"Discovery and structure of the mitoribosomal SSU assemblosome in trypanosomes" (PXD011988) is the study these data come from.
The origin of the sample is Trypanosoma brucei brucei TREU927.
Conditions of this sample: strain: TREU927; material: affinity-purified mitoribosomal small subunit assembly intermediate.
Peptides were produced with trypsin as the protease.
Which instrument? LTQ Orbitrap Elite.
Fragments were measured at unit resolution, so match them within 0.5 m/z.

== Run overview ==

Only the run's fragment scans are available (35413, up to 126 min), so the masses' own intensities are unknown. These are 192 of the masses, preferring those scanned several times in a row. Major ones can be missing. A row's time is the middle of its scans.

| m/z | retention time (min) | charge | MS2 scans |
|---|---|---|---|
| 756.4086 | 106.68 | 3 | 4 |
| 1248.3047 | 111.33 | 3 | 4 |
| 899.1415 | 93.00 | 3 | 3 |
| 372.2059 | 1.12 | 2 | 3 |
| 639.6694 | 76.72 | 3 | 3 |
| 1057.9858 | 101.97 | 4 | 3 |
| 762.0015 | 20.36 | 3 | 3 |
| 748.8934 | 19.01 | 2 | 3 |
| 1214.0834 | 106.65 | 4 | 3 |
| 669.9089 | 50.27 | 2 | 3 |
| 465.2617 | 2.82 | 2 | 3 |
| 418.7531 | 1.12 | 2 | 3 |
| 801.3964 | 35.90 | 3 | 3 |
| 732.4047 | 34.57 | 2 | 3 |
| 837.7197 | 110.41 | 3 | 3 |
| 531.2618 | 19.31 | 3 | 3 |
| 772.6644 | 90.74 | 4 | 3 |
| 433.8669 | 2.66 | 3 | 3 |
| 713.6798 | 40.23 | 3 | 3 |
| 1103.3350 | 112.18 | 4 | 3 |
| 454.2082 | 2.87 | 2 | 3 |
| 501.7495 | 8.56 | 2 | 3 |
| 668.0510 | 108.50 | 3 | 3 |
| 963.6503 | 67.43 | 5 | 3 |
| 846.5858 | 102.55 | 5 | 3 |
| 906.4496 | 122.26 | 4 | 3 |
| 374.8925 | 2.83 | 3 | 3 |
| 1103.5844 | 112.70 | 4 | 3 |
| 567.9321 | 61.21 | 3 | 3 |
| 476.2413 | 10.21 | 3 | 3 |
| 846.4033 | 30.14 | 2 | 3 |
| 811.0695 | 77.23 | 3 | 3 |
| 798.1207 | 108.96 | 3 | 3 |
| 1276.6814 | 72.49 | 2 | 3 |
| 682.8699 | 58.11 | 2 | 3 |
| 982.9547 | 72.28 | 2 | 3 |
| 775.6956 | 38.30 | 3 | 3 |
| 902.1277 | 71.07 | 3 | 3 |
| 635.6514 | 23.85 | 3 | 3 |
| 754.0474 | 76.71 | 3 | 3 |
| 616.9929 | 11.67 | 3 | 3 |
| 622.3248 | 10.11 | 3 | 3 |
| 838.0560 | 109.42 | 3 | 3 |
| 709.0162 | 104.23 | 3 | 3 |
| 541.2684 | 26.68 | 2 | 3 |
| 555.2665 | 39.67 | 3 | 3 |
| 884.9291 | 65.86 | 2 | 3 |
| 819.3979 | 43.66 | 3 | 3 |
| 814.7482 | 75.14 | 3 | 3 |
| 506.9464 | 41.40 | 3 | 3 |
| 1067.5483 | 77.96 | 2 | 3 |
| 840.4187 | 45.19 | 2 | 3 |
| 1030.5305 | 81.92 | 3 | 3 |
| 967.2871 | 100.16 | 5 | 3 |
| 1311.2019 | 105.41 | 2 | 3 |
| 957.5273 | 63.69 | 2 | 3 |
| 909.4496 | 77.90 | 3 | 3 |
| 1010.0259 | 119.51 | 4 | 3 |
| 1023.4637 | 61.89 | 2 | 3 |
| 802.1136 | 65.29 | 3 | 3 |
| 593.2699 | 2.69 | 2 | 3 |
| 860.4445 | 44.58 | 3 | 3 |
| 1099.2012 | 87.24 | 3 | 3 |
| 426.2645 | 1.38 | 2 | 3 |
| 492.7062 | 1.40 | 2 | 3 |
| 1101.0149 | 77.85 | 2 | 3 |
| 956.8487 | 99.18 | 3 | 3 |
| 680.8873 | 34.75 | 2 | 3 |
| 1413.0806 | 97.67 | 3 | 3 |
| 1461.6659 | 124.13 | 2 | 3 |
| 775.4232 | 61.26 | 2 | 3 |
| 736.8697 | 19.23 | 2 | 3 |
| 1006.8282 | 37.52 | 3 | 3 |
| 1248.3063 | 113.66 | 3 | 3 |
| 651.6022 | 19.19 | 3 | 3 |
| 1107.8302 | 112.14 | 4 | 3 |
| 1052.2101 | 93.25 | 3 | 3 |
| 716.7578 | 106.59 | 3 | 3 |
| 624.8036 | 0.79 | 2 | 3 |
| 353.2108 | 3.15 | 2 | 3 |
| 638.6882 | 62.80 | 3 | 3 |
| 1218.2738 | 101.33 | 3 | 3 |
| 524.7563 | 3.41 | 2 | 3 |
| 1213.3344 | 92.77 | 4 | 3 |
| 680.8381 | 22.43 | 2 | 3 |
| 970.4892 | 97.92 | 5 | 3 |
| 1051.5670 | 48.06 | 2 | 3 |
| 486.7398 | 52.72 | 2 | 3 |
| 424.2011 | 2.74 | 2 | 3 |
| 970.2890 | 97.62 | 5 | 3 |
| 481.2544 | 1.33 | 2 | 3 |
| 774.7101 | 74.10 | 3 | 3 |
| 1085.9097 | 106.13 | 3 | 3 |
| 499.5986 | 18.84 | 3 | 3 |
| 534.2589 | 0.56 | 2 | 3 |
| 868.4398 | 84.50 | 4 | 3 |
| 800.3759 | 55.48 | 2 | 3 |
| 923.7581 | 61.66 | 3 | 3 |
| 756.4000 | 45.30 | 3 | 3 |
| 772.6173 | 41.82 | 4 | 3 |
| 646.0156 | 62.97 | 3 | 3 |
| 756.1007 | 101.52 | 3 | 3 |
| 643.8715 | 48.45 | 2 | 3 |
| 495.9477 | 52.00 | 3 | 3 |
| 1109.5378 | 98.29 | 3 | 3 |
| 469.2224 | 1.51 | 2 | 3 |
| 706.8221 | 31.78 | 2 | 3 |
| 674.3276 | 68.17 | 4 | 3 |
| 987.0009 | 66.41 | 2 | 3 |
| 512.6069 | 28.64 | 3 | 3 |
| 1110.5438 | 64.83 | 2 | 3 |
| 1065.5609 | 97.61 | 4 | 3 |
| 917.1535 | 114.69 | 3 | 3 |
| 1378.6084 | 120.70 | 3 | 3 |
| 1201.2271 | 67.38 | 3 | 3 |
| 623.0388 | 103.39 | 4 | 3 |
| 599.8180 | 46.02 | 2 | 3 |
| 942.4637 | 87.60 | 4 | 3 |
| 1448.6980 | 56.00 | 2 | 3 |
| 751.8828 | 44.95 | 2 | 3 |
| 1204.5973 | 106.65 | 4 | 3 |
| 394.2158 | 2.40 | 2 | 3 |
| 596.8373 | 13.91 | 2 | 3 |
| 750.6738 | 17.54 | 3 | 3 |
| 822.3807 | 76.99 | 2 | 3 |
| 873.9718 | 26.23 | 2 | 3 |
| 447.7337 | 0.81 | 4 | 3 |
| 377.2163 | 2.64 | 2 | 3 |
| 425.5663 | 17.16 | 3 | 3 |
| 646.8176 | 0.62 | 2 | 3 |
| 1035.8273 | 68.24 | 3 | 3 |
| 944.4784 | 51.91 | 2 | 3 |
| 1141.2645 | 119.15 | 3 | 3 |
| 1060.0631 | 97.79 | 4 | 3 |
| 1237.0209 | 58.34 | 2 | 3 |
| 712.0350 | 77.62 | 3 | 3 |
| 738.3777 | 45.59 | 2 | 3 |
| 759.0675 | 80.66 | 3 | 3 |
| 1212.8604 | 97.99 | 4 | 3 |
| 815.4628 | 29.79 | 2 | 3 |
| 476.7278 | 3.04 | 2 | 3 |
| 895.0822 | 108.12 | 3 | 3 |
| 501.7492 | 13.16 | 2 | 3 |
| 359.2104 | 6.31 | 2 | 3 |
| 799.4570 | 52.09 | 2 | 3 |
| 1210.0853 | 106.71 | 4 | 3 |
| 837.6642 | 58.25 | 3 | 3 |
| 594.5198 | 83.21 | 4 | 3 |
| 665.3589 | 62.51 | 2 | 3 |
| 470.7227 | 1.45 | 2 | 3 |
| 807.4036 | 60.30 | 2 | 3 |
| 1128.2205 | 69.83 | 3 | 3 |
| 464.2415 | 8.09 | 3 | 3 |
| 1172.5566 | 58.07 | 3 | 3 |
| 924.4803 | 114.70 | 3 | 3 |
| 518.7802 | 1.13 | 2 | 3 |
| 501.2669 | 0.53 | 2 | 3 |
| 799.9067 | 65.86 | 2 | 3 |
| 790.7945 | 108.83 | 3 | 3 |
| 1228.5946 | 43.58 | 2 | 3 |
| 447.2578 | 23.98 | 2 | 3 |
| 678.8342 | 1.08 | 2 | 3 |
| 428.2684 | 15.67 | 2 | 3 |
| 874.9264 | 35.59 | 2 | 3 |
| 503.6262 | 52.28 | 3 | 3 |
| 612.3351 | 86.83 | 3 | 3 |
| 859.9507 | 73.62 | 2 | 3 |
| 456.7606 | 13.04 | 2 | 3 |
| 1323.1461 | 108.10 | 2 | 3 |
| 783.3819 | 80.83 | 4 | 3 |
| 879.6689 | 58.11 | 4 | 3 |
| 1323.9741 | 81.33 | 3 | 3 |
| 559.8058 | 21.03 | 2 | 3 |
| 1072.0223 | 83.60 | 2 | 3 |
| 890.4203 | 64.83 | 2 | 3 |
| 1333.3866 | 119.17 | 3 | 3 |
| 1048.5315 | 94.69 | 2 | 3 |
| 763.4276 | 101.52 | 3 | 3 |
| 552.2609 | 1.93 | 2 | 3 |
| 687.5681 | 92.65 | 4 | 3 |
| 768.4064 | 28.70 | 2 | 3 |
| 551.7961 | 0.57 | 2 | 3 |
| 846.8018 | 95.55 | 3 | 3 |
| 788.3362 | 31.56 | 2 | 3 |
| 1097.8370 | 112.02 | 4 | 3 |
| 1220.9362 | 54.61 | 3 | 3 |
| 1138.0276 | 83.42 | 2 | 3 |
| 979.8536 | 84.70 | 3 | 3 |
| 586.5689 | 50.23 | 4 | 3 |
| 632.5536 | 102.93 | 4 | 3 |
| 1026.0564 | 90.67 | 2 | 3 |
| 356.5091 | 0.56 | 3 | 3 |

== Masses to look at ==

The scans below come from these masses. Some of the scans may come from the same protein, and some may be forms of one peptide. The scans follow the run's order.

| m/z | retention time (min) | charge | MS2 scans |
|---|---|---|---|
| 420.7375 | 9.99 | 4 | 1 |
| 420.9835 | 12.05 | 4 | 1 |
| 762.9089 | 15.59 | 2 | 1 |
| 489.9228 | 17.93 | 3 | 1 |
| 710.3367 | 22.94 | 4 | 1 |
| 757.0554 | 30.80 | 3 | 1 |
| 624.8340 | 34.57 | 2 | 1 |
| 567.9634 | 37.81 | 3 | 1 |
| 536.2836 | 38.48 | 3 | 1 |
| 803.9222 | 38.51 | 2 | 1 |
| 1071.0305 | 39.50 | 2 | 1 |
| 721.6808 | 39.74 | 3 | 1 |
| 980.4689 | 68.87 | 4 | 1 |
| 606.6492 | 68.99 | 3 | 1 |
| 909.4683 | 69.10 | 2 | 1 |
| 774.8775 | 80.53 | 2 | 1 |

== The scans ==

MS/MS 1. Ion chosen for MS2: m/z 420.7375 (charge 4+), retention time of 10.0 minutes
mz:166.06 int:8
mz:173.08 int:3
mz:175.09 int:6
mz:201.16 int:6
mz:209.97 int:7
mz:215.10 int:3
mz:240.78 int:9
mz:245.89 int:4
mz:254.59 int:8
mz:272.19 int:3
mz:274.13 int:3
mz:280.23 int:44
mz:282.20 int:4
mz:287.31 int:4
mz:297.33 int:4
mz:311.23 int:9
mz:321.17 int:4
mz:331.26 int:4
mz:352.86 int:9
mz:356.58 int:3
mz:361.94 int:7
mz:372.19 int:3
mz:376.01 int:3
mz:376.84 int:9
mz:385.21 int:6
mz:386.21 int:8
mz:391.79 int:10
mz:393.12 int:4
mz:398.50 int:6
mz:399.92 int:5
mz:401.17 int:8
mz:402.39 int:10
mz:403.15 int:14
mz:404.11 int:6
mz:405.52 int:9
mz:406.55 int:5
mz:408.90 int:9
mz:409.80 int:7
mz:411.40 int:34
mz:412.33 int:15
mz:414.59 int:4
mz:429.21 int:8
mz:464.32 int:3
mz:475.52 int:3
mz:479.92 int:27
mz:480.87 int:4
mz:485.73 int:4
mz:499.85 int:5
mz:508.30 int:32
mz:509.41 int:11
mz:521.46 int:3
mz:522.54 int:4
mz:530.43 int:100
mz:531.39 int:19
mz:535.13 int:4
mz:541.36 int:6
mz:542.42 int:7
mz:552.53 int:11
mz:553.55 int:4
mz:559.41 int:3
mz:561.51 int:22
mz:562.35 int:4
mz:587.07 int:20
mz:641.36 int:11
ID: RLTHITLNGDVERR
Confidence: 99%
Other candidates: none
Protein: cysteine desulfurase (Tb11.55.0013, Q386Y7)
Peak labels: 175.09 -> y1, 254.59 -> b4²⁺, 280.23 -> y4²⁺, 311.23 -> b5²⁺, 331.26 -> y2, 391.79 -> y10³⁺, 479.92 -> y8²⁺, 508.30 -> b4, 509.41 -> b4+i, 530.43 -> y9²⁺, 552.53 -> b10-H2O²⁺, 559.41 -> y4, 561.51 -> b10²⁺, 587.07 -> y10²⁺

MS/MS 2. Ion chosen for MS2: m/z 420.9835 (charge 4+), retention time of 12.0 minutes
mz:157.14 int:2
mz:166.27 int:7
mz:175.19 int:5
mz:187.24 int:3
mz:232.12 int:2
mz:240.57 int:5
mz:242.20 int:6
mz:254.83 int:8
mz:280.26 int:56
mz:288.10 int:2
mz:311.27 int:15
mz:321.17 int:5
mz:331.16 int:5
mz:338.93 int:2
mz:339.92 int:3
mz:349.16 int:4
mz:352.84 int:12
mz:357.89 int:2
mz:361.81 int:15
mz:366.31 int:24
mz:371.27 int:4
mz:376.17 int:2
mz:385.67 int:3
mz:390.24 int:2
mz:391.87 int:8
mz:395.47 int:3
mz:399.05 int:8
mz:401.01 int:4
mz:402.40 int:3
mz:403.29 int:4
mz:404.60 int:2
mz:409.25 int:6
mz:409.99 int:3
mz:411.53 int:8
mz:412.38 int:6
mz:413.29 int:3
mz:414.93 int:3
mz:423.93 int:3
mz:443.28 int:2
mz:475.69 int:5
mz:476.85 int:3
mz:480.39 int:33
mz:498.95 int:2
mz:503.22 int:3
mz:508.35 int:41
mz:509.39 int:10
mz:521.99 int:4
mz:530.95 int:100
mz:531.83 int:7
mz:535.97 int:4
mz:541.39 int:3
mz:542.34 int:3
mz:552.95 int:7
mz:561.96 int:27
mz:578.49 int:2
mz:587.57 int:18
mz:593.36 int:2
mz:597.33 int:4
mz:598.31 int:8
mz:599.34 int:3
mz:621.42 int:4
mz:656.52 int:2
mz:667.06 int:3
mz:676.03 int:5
Compared with scan 1, the neutral mass is about 0.98 Da heavier. Shared peaks include that scan's b5²⁺, b10²⁺, y1, y2, y4²⁺, y8²⁺, y10²⁺ and y10³⁺.
ID: RLTHITLN[+0.9840]GDVERR
Confidence: 98%
Other candidates: none
Protein: cysteine desulfurase (Tb11.55.0013, Q386Y7)
Peak labels: 175.19 -> y1, 280.26 -> y4²⁺, 311.27 -> b5²⁺, 331.16 -> y2, 361.81 -> b6²⁺, 366.31 -> y6²⁺, 371.27 -> b3, 391.87 -> y10³⁺, 480.39 -> y8²⁺, 508.35 -> b4, 509.39 -> b4+i, 530.95 -> y9²⁺, 561.96 -> b10²⁺, 587.57 -> y10²⁺, 621.42 -> b5

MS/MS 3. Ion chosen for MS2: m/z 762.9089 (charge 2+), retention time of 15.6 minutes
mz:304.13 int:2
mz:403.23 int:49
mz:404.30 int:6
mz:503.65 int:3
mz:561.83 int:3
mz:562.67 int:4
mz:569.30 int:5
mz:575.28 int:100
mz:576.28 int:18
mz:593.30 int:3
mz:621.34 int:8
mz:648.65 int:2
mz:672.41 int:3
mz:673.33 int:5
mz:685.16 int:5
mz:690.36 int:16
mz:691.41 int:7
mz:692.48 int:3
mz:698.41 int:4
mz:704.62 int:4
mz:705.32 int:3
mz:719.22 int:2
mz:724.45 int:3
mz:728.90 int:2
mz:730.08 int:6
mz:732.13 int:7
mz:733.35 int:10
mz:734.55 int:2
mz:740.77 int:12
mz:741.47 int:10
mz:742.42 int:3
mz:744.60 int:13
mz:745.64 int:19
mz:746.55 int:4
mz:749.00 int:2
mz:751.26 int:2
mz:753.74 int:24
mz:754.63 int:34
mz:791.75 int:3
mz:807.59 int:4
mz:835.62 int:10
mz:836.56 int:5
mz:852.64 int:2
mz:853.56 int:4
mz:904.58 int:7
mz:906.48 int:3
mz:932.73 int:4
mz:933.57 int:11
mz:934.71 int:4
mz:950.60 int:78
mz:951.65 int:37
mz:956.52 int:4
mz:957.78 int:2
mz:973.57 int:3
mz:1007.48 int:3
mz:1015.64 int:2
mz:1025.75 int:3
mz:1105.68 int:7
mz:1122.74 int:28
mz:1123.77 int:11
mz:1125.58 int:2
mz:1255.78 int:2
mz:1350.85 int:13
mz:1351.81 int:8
ID: RLTHITLN[+0.9840]GDVER
Confidence: 99%
Other candidates: none
Protein: cysteine desulfurase (Tb11.55.0013, Q386Y7)
Peak labels: 304.13 -> y2, 403.23 -> y3, 404.30 -> y3+i, 575.28 -> y5, 576.28 -> y5+i, 593.30 -> a5, 621.34 -> b5, 672.41 -> y6-H2O, 673.33 -> y6-NH3, 685.16 -> y12²⁺, 690.36 -> y6, 691.41 -> y6+i, 704.62 -> b6-H2O, 705.32 -> b6-NH3, 753.74 -> precursor-H2O²⁺, 807.59 -> a7, 835.62 -> b7, 836.56 -> b7+i, 904.58 -> y8, 932.73 -> b8-H2O, 933.57 -> b8-NH3, 934.71 -> b8-NH3+i, 950.60 -> b8, 951.65 -> b8+i, 1007.48 -> b9, 1105.68 -> b10-NH3, 1122.74 -> b10, 1123.77 -> b10+i, 1255.78 -> y11, 1350.85 -> b12, 1351.81 -> b12+i

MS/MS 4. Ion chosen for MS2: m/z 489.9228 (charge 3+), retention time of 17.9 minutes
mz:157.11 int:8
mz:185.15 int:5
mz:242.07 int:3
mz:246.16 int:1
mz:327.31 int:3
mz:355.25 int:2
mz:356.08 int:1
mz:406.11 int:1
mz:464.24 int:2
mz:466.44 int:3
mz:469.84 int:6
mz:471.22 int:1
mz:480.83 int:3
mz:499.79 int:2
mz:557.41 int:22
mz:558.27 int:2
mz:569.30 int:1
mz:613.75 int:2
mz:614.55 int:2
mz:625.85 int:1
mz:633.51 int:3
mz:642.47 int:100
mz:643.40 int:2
ID: ALGIDAENAHTSIR
Confidence: 90%
Other candidates: none
Protein: cysteine desulfurase (Tb11.55.0013, Q386Y7)
Peak labels: 185.15 -> b2, 242.07 -> b3, 466.44 -> y13³⁺, 499.79 -> y9²⁺, 557.41 -> y10²⁺, 613.75 -> y11²⁺, 633.51 -> y12-H2O²⁺, 642.47 -> y12²⁺

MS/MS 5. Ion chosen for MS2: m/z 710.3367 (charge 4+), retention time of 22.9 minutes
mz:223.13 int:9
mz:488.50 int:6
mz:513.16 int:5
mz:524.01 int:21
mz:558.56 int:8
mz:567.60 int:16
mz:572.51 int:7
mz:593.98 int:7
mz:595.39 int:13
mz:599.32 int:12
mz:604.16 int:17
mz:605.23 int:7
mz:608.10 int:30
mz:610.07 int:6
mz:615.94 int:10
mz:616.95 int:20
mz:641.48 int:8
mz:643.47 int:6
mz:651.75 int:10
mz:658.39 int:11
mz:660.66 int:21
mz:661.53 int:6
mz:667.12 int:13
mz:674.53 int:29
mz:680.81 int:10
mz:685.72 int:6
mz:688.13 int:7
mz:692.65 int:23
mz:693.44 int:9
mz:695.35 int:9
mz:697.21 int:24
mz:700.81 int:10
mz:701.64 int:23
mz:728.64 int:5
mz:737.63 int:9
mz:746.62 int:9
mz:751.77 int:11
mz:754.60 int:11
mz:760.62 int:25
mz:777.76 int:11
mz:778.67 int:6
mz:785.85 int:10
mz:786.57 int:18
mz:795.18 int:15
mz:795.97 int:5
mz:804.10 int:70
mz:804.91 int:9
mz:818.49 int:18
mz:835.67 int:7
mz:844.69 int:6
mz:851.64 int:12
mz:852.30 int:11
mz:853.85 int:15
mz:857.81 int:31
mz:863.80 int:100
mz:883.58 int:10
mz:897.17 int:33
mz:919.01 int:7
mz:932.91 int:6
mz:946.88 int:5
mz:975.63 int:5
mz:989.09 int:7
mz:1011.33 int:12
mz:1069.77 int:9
ID: SYGERPGDIASVSTATQDGKPTMQGER
Confidence: 90%
Other candidates: none
Protein: Uncharacterized protein (Tb09.244.2670, Q38CY1)
Peak labels: 223.13 -> a2, 488.50 -> b9²⁺, 524.01 -> b10²⁺, 567.60 -> b11²⁺, 616.95 -> b12²⁺, 660.66 -> b13²⁺, 674.53 -> y12²⁺ or b20³⁺, 746.62 -> b15²⁺, 760.62 -> y14²⁺, 804.10 -> y15²⁺, 818.49 -> y7, 853.85 -> y16²⁺, 863.80 -> y25³⁺, 897.17 -> y17²⁺, 946.88 -> b19²⁺, 975.63 -> b9, 989.09 -> y19²⁺, 1011.33 -> b20²⁺

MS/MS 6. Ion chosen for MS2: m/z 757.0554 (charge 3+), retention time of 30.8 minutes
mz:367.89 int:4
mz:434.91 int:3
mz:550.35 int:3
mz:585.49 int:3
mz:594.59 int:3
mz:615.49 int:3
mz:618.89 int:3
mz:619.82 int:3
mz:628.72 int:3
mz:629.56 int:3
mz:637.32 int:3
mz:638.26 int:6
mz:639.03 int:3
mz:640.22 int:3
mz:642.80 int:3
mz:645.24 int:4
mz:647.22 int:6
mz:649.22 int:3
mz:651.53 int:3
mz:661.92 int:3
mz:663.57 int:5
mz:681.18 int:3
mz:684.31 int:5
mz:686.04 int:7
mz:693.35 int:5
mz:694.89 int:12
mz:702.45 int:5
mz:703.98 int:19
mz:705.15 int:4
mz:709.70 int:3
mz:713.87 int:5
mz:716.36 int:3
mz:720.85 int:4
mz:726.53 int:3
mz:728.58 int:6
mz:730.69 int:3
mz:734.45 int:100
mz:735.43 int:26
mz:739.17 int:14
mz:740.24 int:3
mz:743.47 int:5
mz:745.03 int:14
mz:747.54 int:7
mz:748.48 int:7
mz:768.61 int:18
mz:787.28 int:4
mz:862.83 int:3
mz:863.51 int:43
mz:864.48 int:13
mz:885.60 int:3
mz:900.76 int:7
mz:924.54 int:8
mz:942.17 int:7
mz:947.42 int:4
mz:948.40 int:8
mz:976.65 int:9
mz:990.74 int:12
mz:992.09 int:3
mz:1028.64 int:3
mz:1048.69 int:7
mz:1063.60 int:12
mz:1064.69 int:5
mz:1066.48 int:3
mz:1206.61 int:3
ID: KVAVSSGSAC[+57.0215]TSASLEPSYVLR
Confidence: 99%
Other candidates: none
Protein: cysteine desulfurase (Tb11.55.0013, Q386Y7)
Peak labels: 550.35 -> y4, 637.32 -> y5, 661.92 -> y12²⁺, 694.89 -> b15-H2O²⁺, 703.98 -> b15²⁺, 734.45 -> y6, 735.43 -> y6+i, 768.61 -> b16²⁺ or y14-H2O²⁺, 863.51 -> y7, 864.48 -> y7+i, 942.17 -> b19²⁺, 947.42 -> b10, 976.65 -> y8, 1063.60 -> y9, 1064.69 -> y9+i, 1206.61 -> b13

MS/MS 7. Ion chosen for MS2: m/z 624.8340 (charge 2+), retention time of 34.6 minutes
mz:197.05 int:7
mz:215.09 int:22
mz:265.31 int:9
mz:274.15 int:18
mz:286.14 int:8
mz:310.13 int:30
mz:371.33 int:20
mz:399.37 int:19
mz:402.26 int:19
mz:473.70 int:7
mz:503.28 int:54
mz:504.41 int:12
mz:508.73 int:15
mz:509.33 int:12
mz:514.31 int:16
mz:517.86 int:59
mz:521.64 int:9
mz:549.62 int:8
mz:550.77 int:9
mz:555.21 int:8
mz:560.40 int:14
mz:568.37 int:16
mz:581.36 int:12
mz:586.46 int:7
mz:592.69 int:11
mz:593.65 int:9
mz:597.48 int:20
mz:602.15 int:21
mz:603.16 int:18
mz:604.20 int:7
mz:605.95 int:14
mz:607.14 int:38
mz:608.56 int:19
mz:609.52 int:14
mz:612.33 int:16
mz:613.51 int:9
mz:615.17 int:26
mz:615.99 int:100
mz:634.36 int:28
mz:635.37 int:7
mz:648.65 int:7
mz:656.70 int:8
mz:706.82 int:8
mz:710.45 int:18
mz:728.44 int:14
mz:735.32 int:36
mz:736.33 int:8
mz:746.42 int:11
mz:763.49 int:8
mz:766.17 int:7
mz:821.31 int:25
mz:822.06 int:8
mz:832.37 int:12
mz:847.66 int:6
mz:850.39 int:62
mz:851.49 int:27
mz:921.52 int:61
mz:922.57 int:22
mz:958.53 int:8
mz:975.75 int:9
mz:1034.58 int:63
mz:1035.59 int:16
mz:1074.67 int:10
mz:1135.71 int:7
ID: ITLADTMTQVR
Confidence: 99%
Other candidates: none
Protein: Uncharacterized protein (Tb09.244.2670, Q38CY1)
Peak labels: 197.05 -> b2-H2O, 215.09 -> b2, 274.15 -> y2, 310.13 -> b3-H2O, 371.33 -> a4, 399.37 -> b4, 402.26 -> y3, 503.28 -> y4, 504.41 -> y4+i, 514.31 -> b5, 517.86 -> y9²⁺, 568.37 -> y10²⁺, 615.99 -> precursor-H2O²⁺, 634.36 -> y5, 635.37 -> y5+i, 728.44 -> b7-H2O, 735.32 -> y6, 736.33 -> y6+i, 746.42 -> b7, 832.37 -> y7-H2O, 850.39 -> y7, 851.49 -> y7+i, 921.52 -> y8, 922.57 -> y8+i, 958.53 -> b9-NH3, 1034.58 -> y9, 1035.59 -> y9+i, 1074.67 -> b10, 1135.71 -> y10

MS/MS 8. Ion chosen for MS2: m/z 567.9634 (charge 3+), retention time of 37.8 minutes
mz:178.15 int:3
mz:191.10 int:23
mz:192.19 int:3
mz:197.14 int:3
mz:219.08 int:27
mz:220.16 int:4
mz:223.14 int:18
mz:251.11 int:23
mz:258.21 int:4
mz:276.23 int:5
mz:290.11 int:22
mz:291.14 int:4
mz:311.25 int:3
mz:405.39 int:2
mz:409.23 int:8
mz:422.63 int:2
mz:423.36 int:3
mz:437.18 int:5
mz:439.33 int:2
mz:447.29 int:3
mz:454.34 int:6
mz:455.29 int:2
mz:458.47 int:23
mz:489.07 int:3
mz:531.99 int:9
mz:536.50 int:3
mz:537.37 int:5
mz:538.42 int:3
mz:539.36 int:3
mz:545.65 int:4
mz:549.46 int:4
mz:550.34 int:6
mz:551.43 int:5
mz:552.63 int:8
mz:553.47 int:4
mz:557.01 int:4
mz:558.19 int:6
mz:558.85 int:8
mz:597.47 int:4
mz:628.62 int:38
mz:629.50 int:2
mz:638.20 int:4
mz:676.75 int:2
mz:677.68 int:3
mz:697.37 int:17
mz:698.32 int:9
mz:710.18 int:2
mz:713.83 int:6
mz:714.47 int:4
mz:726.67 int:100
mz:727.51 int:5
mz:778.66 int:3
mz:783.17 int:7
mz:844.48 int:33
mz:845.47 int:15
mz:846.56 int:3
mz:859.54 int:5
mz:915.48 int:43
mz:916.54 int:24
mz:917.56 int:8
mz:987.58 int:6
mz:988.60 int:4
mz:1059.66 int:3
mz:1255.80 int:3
ID: HIPVPVSLWHMEEK
Confidence: 99%
Other candidates: none
Protein: Uncharacterized protein (Tb09.244.2670, Q38CY1)
Peak labels: 223.14 -> a2, 251.11 -> b2, 258.21 -> y2-H2O, 276.23 -> y2, 405.39 -> y3, 447.29 -> b4, 628.62 -> y10²⁺, 713.83 -> b12²⁺, 726.67 -> y12²⁺, 778.66 -> b13²⁺, 783.17 -> y13²⁺, 859.54 -> y6, 1059.66 -> y8, 1255.80 -> y10

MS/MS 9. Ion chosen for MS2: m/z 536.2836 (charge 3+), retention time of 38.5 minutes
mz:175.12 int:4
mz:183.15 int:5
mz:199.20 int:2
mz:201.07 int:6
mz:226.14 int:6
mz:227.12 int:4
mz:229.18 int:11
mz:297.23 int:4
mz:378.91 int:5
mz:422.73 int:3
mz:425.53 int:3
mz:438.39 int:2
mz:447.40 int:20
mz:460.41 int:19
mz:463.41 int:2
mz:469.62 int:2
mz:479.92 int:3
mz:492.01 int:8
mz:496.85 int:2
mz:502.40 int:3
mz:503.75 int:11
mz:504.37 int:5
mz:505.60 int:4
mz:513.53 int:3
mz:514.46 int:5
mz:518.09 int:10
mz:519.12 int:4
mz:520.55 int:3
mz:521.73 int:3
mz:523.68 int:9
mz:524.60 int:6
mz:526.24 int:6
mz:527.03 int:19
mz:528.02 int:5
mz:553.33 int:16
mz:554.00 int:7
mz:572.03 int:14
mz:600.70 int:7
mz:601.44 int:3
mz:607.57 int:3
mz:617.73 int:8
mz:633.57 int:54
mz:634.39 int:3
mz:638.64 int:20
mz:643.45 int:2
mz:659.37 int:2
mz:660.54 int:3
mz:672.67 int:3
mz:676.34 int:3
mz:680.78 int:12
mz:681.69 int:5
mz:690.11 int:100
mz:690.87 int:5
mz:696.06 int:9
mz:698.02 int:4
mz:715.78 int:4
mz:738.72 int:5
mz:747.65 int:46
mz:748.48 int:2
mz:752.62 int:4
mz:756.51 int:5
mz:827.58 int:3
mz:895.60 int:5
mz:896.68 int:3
ID: LDLC[+57.0215]VLHPEQNLR
Confidence: 99%
Other candidates: none
Protein: Uncharacterized protein (Tb09.244.2670, Q38CY1)
Peak labels: 175.12 -> y1, 201.07 -> a2, 229.18 -> b2, 447.40 -> y7²⁺, 460.41 -> y11³⁺, 503.75 -> y8²⁺, 553.33 -> y9²⁺, 601.44 -> b5, 633.57 -> y10²⁺, 659.37 -> y5, 680.78 -> y11-H2O²⁺, 690.11 -> y11²⁺, 747.65 -> y12²⁺, 756.51 -> y6

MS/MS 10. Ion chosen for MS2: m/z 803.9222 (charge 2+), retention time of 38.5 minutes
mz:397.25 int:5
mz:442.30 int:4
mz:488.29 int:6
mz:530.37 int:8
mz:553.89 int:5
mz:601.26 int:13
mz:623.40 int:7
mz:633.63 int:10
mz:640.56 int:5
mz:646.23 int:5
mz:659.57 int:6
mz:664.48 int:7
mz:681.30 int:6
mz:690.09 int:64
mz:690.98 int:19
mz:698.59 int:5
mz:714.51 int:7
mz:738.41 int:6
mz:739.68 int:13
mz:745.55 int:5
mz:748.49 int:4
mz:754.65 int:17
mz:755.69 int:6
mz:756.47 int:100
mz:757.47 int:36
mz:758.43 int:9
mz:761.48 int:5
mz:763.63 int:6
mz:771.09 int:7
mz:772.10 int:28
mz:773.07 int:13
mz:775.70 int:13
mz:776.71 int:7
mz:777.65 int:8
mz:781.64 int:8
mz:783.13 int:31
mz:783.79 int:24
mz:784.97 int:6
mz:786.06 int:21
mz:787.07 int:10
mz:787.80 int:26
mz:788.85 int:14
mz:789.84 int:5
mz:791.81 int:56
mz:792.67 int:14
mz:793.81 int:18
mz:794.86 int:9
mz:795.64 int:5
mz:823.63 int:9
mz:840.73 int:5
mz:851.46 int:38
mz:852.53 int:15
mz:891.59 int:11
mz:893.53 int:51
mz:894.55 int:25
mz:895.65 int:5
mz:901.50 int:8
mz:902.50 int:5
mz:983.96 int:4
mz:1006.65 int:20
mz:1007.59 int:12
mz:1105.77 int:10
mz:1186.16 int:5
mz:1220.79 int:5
The same neutral mass as scan 9, at another charge and at about the same time. The peaks in common include that scan's b5, y6, y10²⁺ and y11²⁺.
ID: LDLC[+57.0215]VLHPEQNLR
Confidence: 99%
Other candidates: none
Protein: Uncharacterized protein (Tb09.244.2670, Q38CY1)
Peak labels: 530.37 -> y4, 601.26 -> b5, 633.63 -> y10²⁺, 690.09 -> y11²⁺, 714.51 -> b6, 756.47 -> y6, 757.47 -> y6+i, 851.46 -> b7, 852.53 -> b7+i, 893.53 -> y7, 894.55 -> y7+i, 1006.65 -> y8, 1007.59 -> y8+i, 1105.77 -> y9

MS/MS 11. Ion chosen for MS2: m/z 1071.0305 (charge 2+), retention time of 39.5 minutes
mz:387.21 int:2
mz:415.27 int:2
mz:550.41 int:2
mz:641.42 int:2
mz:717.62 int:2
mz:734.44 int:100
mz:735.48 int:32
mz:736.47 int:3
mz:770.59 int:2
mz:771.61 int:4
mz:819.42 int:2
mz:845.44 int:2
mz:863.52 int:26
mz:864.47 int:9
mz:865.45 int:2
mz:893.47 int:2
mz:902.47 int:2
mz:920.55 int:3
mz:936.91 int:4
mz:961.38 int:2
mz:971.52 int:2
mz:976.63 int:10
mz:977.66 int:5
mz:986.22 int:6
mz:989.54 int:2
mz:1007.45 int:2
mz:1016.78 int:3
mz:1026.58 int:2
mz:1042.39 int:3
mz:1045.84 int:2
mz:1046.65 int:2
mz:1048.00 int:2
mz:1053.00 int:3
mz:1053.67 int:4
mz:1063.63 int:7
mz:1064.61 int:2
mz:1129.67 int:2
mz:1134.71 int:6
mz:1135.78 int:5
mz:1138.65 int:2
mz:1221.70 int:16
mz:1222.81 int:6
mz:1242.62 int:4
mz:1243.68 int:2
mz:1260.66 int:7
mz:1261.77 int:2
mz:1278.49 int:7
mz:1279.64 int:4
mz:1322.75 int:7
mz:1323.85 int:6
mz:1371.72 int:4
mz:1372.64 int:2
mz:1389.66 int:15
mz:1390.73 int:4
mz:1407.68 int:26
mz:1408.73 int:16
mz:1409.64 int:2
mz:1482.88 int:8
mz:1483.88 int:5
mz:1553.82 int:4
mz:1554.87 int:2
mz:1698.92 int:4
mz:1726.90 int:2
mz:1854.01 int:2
Compared with scan 6, the neutral mass is about 128.10 Da lighter. The peaks in common include scan 6's y4, y6, y7, y8 and y9. Shifted by that mass: scan 6's b10 to 819.42 (b9 here).
ID: VAVSSGSAC[+57.0215]TSASLEPSYVLR
Confidence: 99%
Other candidates: none
Protein: cysteine desulfurase (Tb11.55.0013, Q386Y7)
Peak labels: 550.41 -> y4, 641.42 -> b8-H2O, 734.44 -> y6, 735.48 -> y6+i, 819.42 -> b9, 845.44 -> y7-H2O, 863.52 -> y7, 864.47 -> y7+i, 902.47 -> b10-H2O, 920.55 -> b10, 976.63 -> y8, 977.66 -> y8+i, 986.22 -> y19²⁺, 1007.45 -> b11, 1063.63 -> y9, 1064.61 -> y9+i, 1134.71 -> y10, 1135.78 -> y10+i, 1221.70 -> y11, 1222.81 -> y11+i, 1260.66 -> b14-H2O, 1261.77 -> b14-H2O+i, 1322.75 -> y12, 1323.85 -> y12+i, 1389.66 -> b15-H2O, 1390.73 -> b15-H2O+i, 1407.68 -> b15, 1408.73 -> b15+i, 1482.88 -> y13, 1483.88 -> y13+i, 1553.82 -> y14, 1554.87 -> y14+i, 1726.90 -> a18

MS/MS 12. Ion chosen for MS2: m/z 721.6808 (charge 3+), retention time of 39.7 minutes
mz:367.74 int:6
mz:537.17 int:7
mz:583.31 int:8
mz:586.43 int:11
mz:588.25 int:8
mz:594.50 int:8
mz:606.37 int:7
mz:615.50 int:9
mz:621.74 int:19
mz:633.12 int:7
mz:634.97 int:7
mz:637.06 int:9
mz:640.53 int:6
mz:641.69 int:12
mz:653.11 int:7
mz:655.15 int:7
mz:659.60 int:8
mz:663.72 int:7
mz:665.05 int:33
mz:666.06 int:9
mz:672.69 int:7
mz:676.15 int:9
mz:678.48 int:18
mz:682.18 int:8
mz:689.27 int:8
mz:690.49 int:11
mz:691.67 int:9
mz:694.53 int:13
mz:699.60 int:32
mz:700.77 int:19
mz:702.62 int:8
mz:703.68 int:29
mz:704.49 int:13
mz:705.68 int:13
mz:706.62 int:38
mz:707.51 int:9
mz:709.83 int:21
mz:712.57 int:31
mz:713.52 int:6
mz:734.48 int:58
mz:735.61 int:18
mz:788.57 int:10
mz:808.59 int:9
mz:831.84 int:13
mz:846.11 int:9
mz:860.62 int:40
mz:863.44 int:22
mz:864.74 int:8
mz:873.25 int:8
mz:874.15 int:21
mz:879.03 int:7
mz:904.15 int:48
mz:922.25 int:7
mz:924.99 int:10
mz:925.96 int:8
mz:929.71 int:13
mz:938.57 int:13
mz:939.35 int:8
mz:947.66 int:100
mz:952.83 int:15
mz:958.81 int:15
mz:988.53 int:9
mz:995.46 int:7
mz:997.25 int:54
ID: VAVSSGSAC[+57.0215]TSASLEPSYVLR and a sodium ion in place of a proton (+21.982 Da), position not fixed by the fragments
Confidence: 90%
Other candidates: none
Protein: cysteine desulfurase (Tb11.55.0013, Q386Y7)
Peak labels: 367.74 -> y6²⁺, 583.31 -> b13²⁺, 588.25 -> b7, 706.62 -> b15-H2O²⁺, 734.48 -> y6, 735.61 -> y6+i, 788.57 -> y14²⁺, 831.84 -> y15²⁺, 860.62 -> y16²⁺, 904.15 -> y17²⁺, 938.57 -> b19²⁺ or y18-H2O²⁺, 947.66 -> y18²⁺, 997.25 -> y19²⁺

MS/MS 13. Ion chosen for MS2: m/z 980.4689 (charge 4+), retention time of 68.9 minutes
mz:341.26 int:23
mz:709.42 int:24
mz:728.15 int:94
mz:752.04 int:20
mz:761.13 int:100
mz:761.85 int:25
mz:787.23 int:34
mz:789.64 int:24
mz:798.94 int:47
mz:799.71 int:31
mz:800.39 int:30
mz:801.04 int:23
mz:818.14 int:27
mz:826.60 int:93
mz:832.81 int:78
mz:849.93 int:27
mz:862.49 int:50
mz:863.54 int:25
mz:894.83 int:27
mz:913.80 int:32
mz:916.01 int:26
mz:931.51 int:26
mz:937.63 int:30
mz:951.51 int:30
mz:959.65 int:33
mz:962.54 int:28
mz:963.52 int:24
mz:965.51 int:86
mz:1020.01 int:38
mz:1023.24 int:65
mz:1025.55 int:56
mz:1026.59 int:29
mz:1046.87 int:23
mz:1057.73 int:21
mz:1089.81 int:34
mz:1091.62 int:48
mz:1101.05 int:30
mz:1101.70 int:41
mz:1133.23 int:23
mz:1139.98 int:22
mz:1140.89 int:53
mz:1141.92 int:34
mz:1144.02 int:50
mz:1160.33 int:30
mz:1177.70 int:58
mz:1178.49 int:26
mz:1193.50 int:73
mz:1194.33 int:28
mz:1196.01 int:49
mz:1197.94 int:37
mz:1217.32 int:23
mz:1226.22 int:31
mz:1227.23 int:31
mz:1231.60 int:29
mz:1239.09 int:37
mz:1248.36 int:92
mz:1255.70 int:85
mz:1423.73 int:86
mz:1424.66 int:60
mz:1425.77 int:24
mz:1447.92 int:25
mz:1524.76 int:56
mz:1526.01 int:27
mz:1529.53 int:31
ID: GPSFTQYSGHWTHLLTC[+57.0215]AHVITPWDYPNFYPPK selected as M+1
Confidence: 90%
Other candidates: none
Protein: Uncharacterized protein (Tb09.244.2670, Q38CY1)
Peak labels: 341.26 -> y3, 728.15 -> b19³⁺, 761.13 -> b20³⁺, 798.94 -> b21³⁺, 800.39 -> b14²⁺, 862.49 -> y7, 863.54 -> y7+i, 937.63 -> y15²⁺, 965.51 -> b25³⁺, 1023.24 -> b18²⁺, 1025.55 -> y8, 1026.59 -> y8+i, 1046.87 -> y26³⁺, 1091.62 -> b19²⁺, 1101.05 -> y27³⁺, 1140.89 -> b20²⁺, 1160.33 -> y19²⁺, 1193.50 -> b30³⁺, 1197.94 -> b21²⁺, 1231.60 -> b11-NH3, 1248.36 -> b22²⁺, 1255.70 -> y31³⁺, 1423.73 -> y11, 1424.66 -> y11+i, 1524.76 -> y12, 1526.01 -> y25²⁺

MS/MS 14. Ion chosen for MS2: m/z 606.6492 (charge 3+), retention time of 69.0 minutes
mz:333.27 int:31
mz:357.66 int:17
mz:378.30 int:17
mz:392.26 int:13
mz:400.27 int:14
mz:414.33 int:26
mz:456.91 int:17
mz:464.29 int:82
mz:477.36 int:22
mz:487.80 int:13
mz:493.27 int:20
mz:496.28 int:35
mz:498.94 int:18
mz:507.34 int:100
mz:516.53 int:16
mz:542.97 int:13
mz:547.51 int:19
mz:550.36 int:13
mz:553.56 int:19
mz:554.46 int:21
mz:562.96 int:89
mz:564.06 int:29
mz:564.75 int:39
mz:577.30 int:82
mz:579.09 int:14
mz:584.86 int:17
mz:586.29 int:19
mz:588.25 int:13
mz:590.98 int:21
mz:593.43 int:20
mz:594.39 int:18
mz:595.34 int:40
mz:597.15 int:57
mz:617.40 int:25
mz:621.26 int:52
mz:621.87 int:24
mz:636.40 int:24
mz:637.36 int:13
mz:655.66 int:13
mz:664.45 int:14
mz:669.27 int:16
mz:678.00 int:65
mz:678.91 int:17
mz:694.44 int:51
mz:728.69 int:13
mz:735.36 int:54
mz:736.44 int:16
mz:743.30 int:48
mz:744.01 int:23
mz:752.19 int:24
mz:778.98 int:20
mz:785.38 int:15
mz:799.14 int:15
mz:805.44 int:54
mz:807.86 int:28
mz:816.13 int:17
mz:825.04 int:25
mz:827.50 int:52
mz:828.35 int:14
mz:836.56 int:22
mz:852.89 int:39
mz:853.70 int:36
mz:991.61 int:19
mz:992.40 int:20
ID: LREMSPLWDLLMEGK
Confidence: 99%
Other candidates: none
Protein: cysteine desulfurase (Tb11.55.0013, Q386Y7)
Peak labels: 333.27 -> y3, 414.33 -> b7²⁺, 464.29 -> y4, 496.28 -> y8²⁺, 507.34 -> b8²⁺, 564.75 -> b9²⁺, 577.30 -> y5, 617.40 -> b5, 621.26 -> b10²⁺, 678.00 -> b11²⁺, 743.30 -> b12²⁺, 799.14 -> b13-H2O²⁺, 805.44 -> y7, 827.50 -> b7, 828.35 -> b7+i, 836.56 -> b14²⁺, 852.89 -> y14²⁺, 991.61 -> y8

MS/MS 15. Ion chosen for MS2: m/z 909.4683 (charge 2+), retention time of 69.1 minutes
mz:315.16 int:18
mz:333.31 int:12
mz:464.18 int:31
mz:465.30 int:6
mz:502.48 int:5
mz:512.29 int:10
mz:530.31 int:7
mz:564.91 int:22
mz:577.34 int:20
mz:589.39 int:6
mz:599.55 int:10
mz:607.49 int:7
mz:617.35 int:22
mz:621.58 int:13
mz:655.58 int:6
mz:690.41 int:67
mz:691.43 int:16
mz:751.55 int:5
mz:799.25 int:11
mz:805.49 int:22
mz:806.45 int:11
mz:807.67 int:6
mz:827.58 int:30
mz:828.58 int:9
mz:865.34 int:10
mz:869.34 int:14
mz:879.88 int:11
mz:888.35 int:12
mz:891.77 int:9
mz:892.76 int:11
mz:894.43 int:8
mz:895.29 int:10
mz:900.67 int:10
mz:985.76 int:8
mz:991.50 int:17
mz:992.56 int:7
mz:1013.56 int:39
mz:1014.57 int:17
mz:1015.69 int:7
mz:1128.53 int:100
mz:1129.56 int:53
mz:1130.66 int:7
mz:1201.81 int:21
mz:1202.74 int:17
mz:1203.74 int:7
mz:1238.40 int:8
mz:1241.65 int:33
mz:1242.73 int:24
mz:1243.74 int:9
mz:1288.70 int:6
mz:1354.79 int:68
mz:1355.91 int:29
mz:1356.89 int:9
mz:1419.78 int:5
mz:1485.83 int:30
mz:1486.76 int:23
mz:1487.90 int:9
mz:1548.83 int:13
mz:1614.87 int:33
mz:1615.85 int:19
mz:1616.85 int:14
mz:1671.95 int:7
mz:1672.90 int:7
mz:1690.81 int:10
Same neutral mass as scan 14, at another charge and at about the same time. Shared peaks include scan 14's b7, b9²⁺, b10²⁺, y3, y4, y5, y7 and y8.
ID: LREMSPLWDLLMEGK
Confidence: 99%
Other candidates: none
Protein: cysteine desulfurase (Tb11.55.0013, Q386Y7)
Peak labels: 315.16 -> y3-H2O, 333.31 -> y3, 464.18 -> y4, 465.30 -> y4+i, 512.29 -> b4-H2O, 530.31 -> b4, 564.91 -> b9²⁺, 577.34 -> y5, 589.39 -> a5, 617.35 -> b5, 621.58 -> b10²⁺, 690.41 -> y6, 691.43 -> y6+i, 805.49 -> y7, 806.45 -> y7+i, 827.58 -> b7, 828.58 -> b7+i, 900.67 -> precursor-H2O²⁺, 991.50 -> y8, 992.56 -> y8+i, 1013.56 -> b8, 1014.57 -> b8+i, 1128.53 -> b9, 1129.56 -> b9+i, 1201.81 -> y10, 1202.74 -> y10+i, 1241.65 -> b10, 1242.73 -> b10+i, 1288.70 -> y11, 1354.79 -> b11, 1355.91 -> b11+i, 1419.78 -> y12, 1485.83 -> b12, 1486.76 -> b12+i, 1548.83 -> y13, 1614.87 -> b13, 1615.85 -> b13+i, 1671.95 -> b14, 1672.90 -> b14+i

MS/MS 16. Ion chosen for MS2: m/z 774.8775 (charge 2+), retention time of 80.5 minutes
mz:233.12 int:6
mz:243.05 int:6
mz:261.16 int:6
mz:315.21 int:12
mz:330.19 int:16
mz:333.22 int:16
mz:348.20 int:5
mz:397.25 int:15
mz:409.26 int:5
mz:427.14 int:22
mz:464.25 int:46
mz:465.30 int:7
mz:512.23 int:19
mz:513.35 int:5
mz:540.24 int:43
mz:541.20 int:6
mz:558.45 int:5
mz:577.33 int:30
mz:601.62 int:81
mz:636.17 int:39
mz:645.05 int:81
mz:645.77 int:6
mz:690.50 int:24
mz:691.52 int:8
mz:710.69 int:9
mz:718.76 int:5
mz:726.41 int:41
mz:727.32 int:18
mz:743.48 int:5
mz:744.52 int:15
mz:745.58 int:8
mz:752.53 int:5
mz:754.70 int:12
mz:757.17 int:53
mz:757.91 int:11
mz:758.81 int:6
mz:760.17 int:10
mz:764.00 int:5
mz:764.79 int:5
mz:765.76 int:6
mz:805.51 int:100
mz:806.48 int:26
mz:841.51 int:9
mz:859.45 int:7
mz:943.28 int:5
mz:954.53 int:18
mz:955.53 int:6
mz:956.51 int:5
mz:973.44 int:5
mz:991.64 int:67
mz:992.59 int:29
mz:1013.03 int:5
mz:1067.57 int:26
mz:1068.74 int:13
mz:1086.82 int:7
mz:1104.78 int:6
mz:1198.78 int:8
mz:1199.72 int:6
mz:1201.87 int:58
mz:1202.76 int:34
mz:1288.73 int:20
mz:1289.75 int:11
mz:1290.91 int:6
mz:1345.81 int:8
Relative to scan 15, this peptide measures about 269.18 Da lighter. The peaks in common include that scan's y3, y4, y5, y6, y7, y8, y10 and y11. Shifted by that mass: that scan's b4 to 261.16 (b2 here), b5 to 348.20 (b3 here), b7 to 558.45 (b5 here), b8 to 744.52 (b6 here), b9 to 859.45 (b7 here).
ID: EMSPLWDLLMEGK
Confidence: 99%
Other candidates: none
Protein: cysteine desulfurase (Tb11.55.0013, Q386Y7)
Peak labels: 233.12 -> a2, 243.05 -> b2-H2O, 261.16 -> b2, 315.21 -> y3-H2O, 330.19 -> b3-H2O, 333.22 -> y3, 348.20 -> b3, 427.14 -> b4-H2O, 464.25 -> y4, 465.30 -> y4+i, 540.24 -> b5-H2O, 541.20 -> b5-H2O+i, 558.45 -> b5, 577.33 -> y5, 601.62 -> y10²⁺, 645.05 -> y11²⁺, 690.50 -> y6, 691.52 -> y6+i, 710.69 -> y12²⁺, 726.41 -> b6-H2O, 727.32 -> b6-H2O+i, 744.52 -> b6, 745.58 -> b6+i, 805.51 -> y7, 806.48 -> y7+i, 841.51 -> b7-H2O, 859.45 -> b7, 954.53 -> b8-H2O, 955.53 -> b8-H2O+i, 973.44 -> y8-H2O, 991.64 -> y8, 992.59 -> y8+i, 1067.57 -> b9-H2O, 1068.74 -> b9-H2O+i, 1086.82 -> y9-H2O, 1104.78 -> y9, 1198.78 -> b10-H2O, 1199.72 -> b10-H2O+i, 1201.87 -> y10, 1202.76 -> y10+i, 1288.73 -> y11, 1289.75 -> y11+i, 1345.81 -> b11

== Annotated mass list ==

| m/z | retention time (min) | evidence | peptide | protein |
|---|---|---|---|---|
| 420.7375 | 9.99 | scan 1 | RLTHITLNGDVERR | cysteine desulfurase (Q386Y7) |
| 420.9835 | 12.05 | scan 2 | RLTHITLN[+0.9840]GDVERR | cysteine desulfurase (Q386Y7) |
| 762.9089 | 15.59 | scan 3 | RLTHITLN[+0.9840]GDVER | cysteine desulfurase (Q386Y7) |
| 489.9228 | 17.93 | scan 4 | ALGIDAENAHTSIR | cysteine desulfurase (Q386Y7) |
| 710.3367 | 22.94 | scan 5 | SYGERPGDIASVSTATQDGKPTMQGER | Uncharacterized protein (Q38CY1) |
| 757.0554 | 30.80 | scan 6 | KVAVSSGSAC[+57.0215]TSASLEPSYVLR | cysteine desulfurase (Q386Y7) |
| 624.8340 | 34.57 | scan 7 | ITLADTMTQVR | Uncharacterized protein (Q38CY1) |
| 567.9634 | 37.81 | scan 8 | HIPVPVSLWHMEEK | Uncharacterized protein (Q38CY1) |
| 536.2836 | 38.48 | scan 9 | LDLC[+57.0215]VLHPEQNLR | Uncharacterized protein (Q38CY1) |
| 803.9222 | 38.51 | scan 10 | LDLC[+57.0215]VLHPEQNLR | Uncharacterized protein (Q38CY1) |
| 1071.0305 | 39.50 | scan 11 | VAVSSGSAC[+57.0215]TSASLEPSYVLR | cysteine desulfurase (Q386Y7) |
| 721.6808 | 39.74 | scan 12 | VAVSSGSAC[+57.0215]TSASLEPSYVLR plus a sodium ion in place of a proton (+21.982 Da), site not determined | cysteine desulfurase (Q386Y7) |
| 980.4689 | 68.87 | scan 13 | GPSFTQYSGHWTHLLTC[+57.0215]AHVITPWDYPNFYPPK selected as M+1 | Uncharacterized protein (Q38CY1) |
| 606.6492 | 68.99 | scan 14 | LREMSPLWDLLMEGK | cysteine desulfurase (Q386Y7) |
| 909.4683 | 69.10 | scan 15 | LREMSPLWDLLMEGK | cysteine desulfurase (Q386Y7) |
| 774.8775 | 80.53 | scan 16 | EMSPLWDLLMEGK | cysteine desulfurase (Q386Y7) |

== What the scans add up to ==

- Scans 1, 2, 3, 4, 6, 11, 12, 14, 15 and 16: 7 peptides of cysteine desulfurase (Tb11.55.0013, Q386Y7). These scans cover residues 318-331, 354-389 and 415-429 of its 437 residues.
- Scans 5, 7, 8, 9, 10 and 13: 5 peptides of Uncharacterized protein (Tb09.244.2670, Q38CY1). These scans cover residues 36-68, 77-87, 114-126, 315-328 and 365-391 of its 535 residues.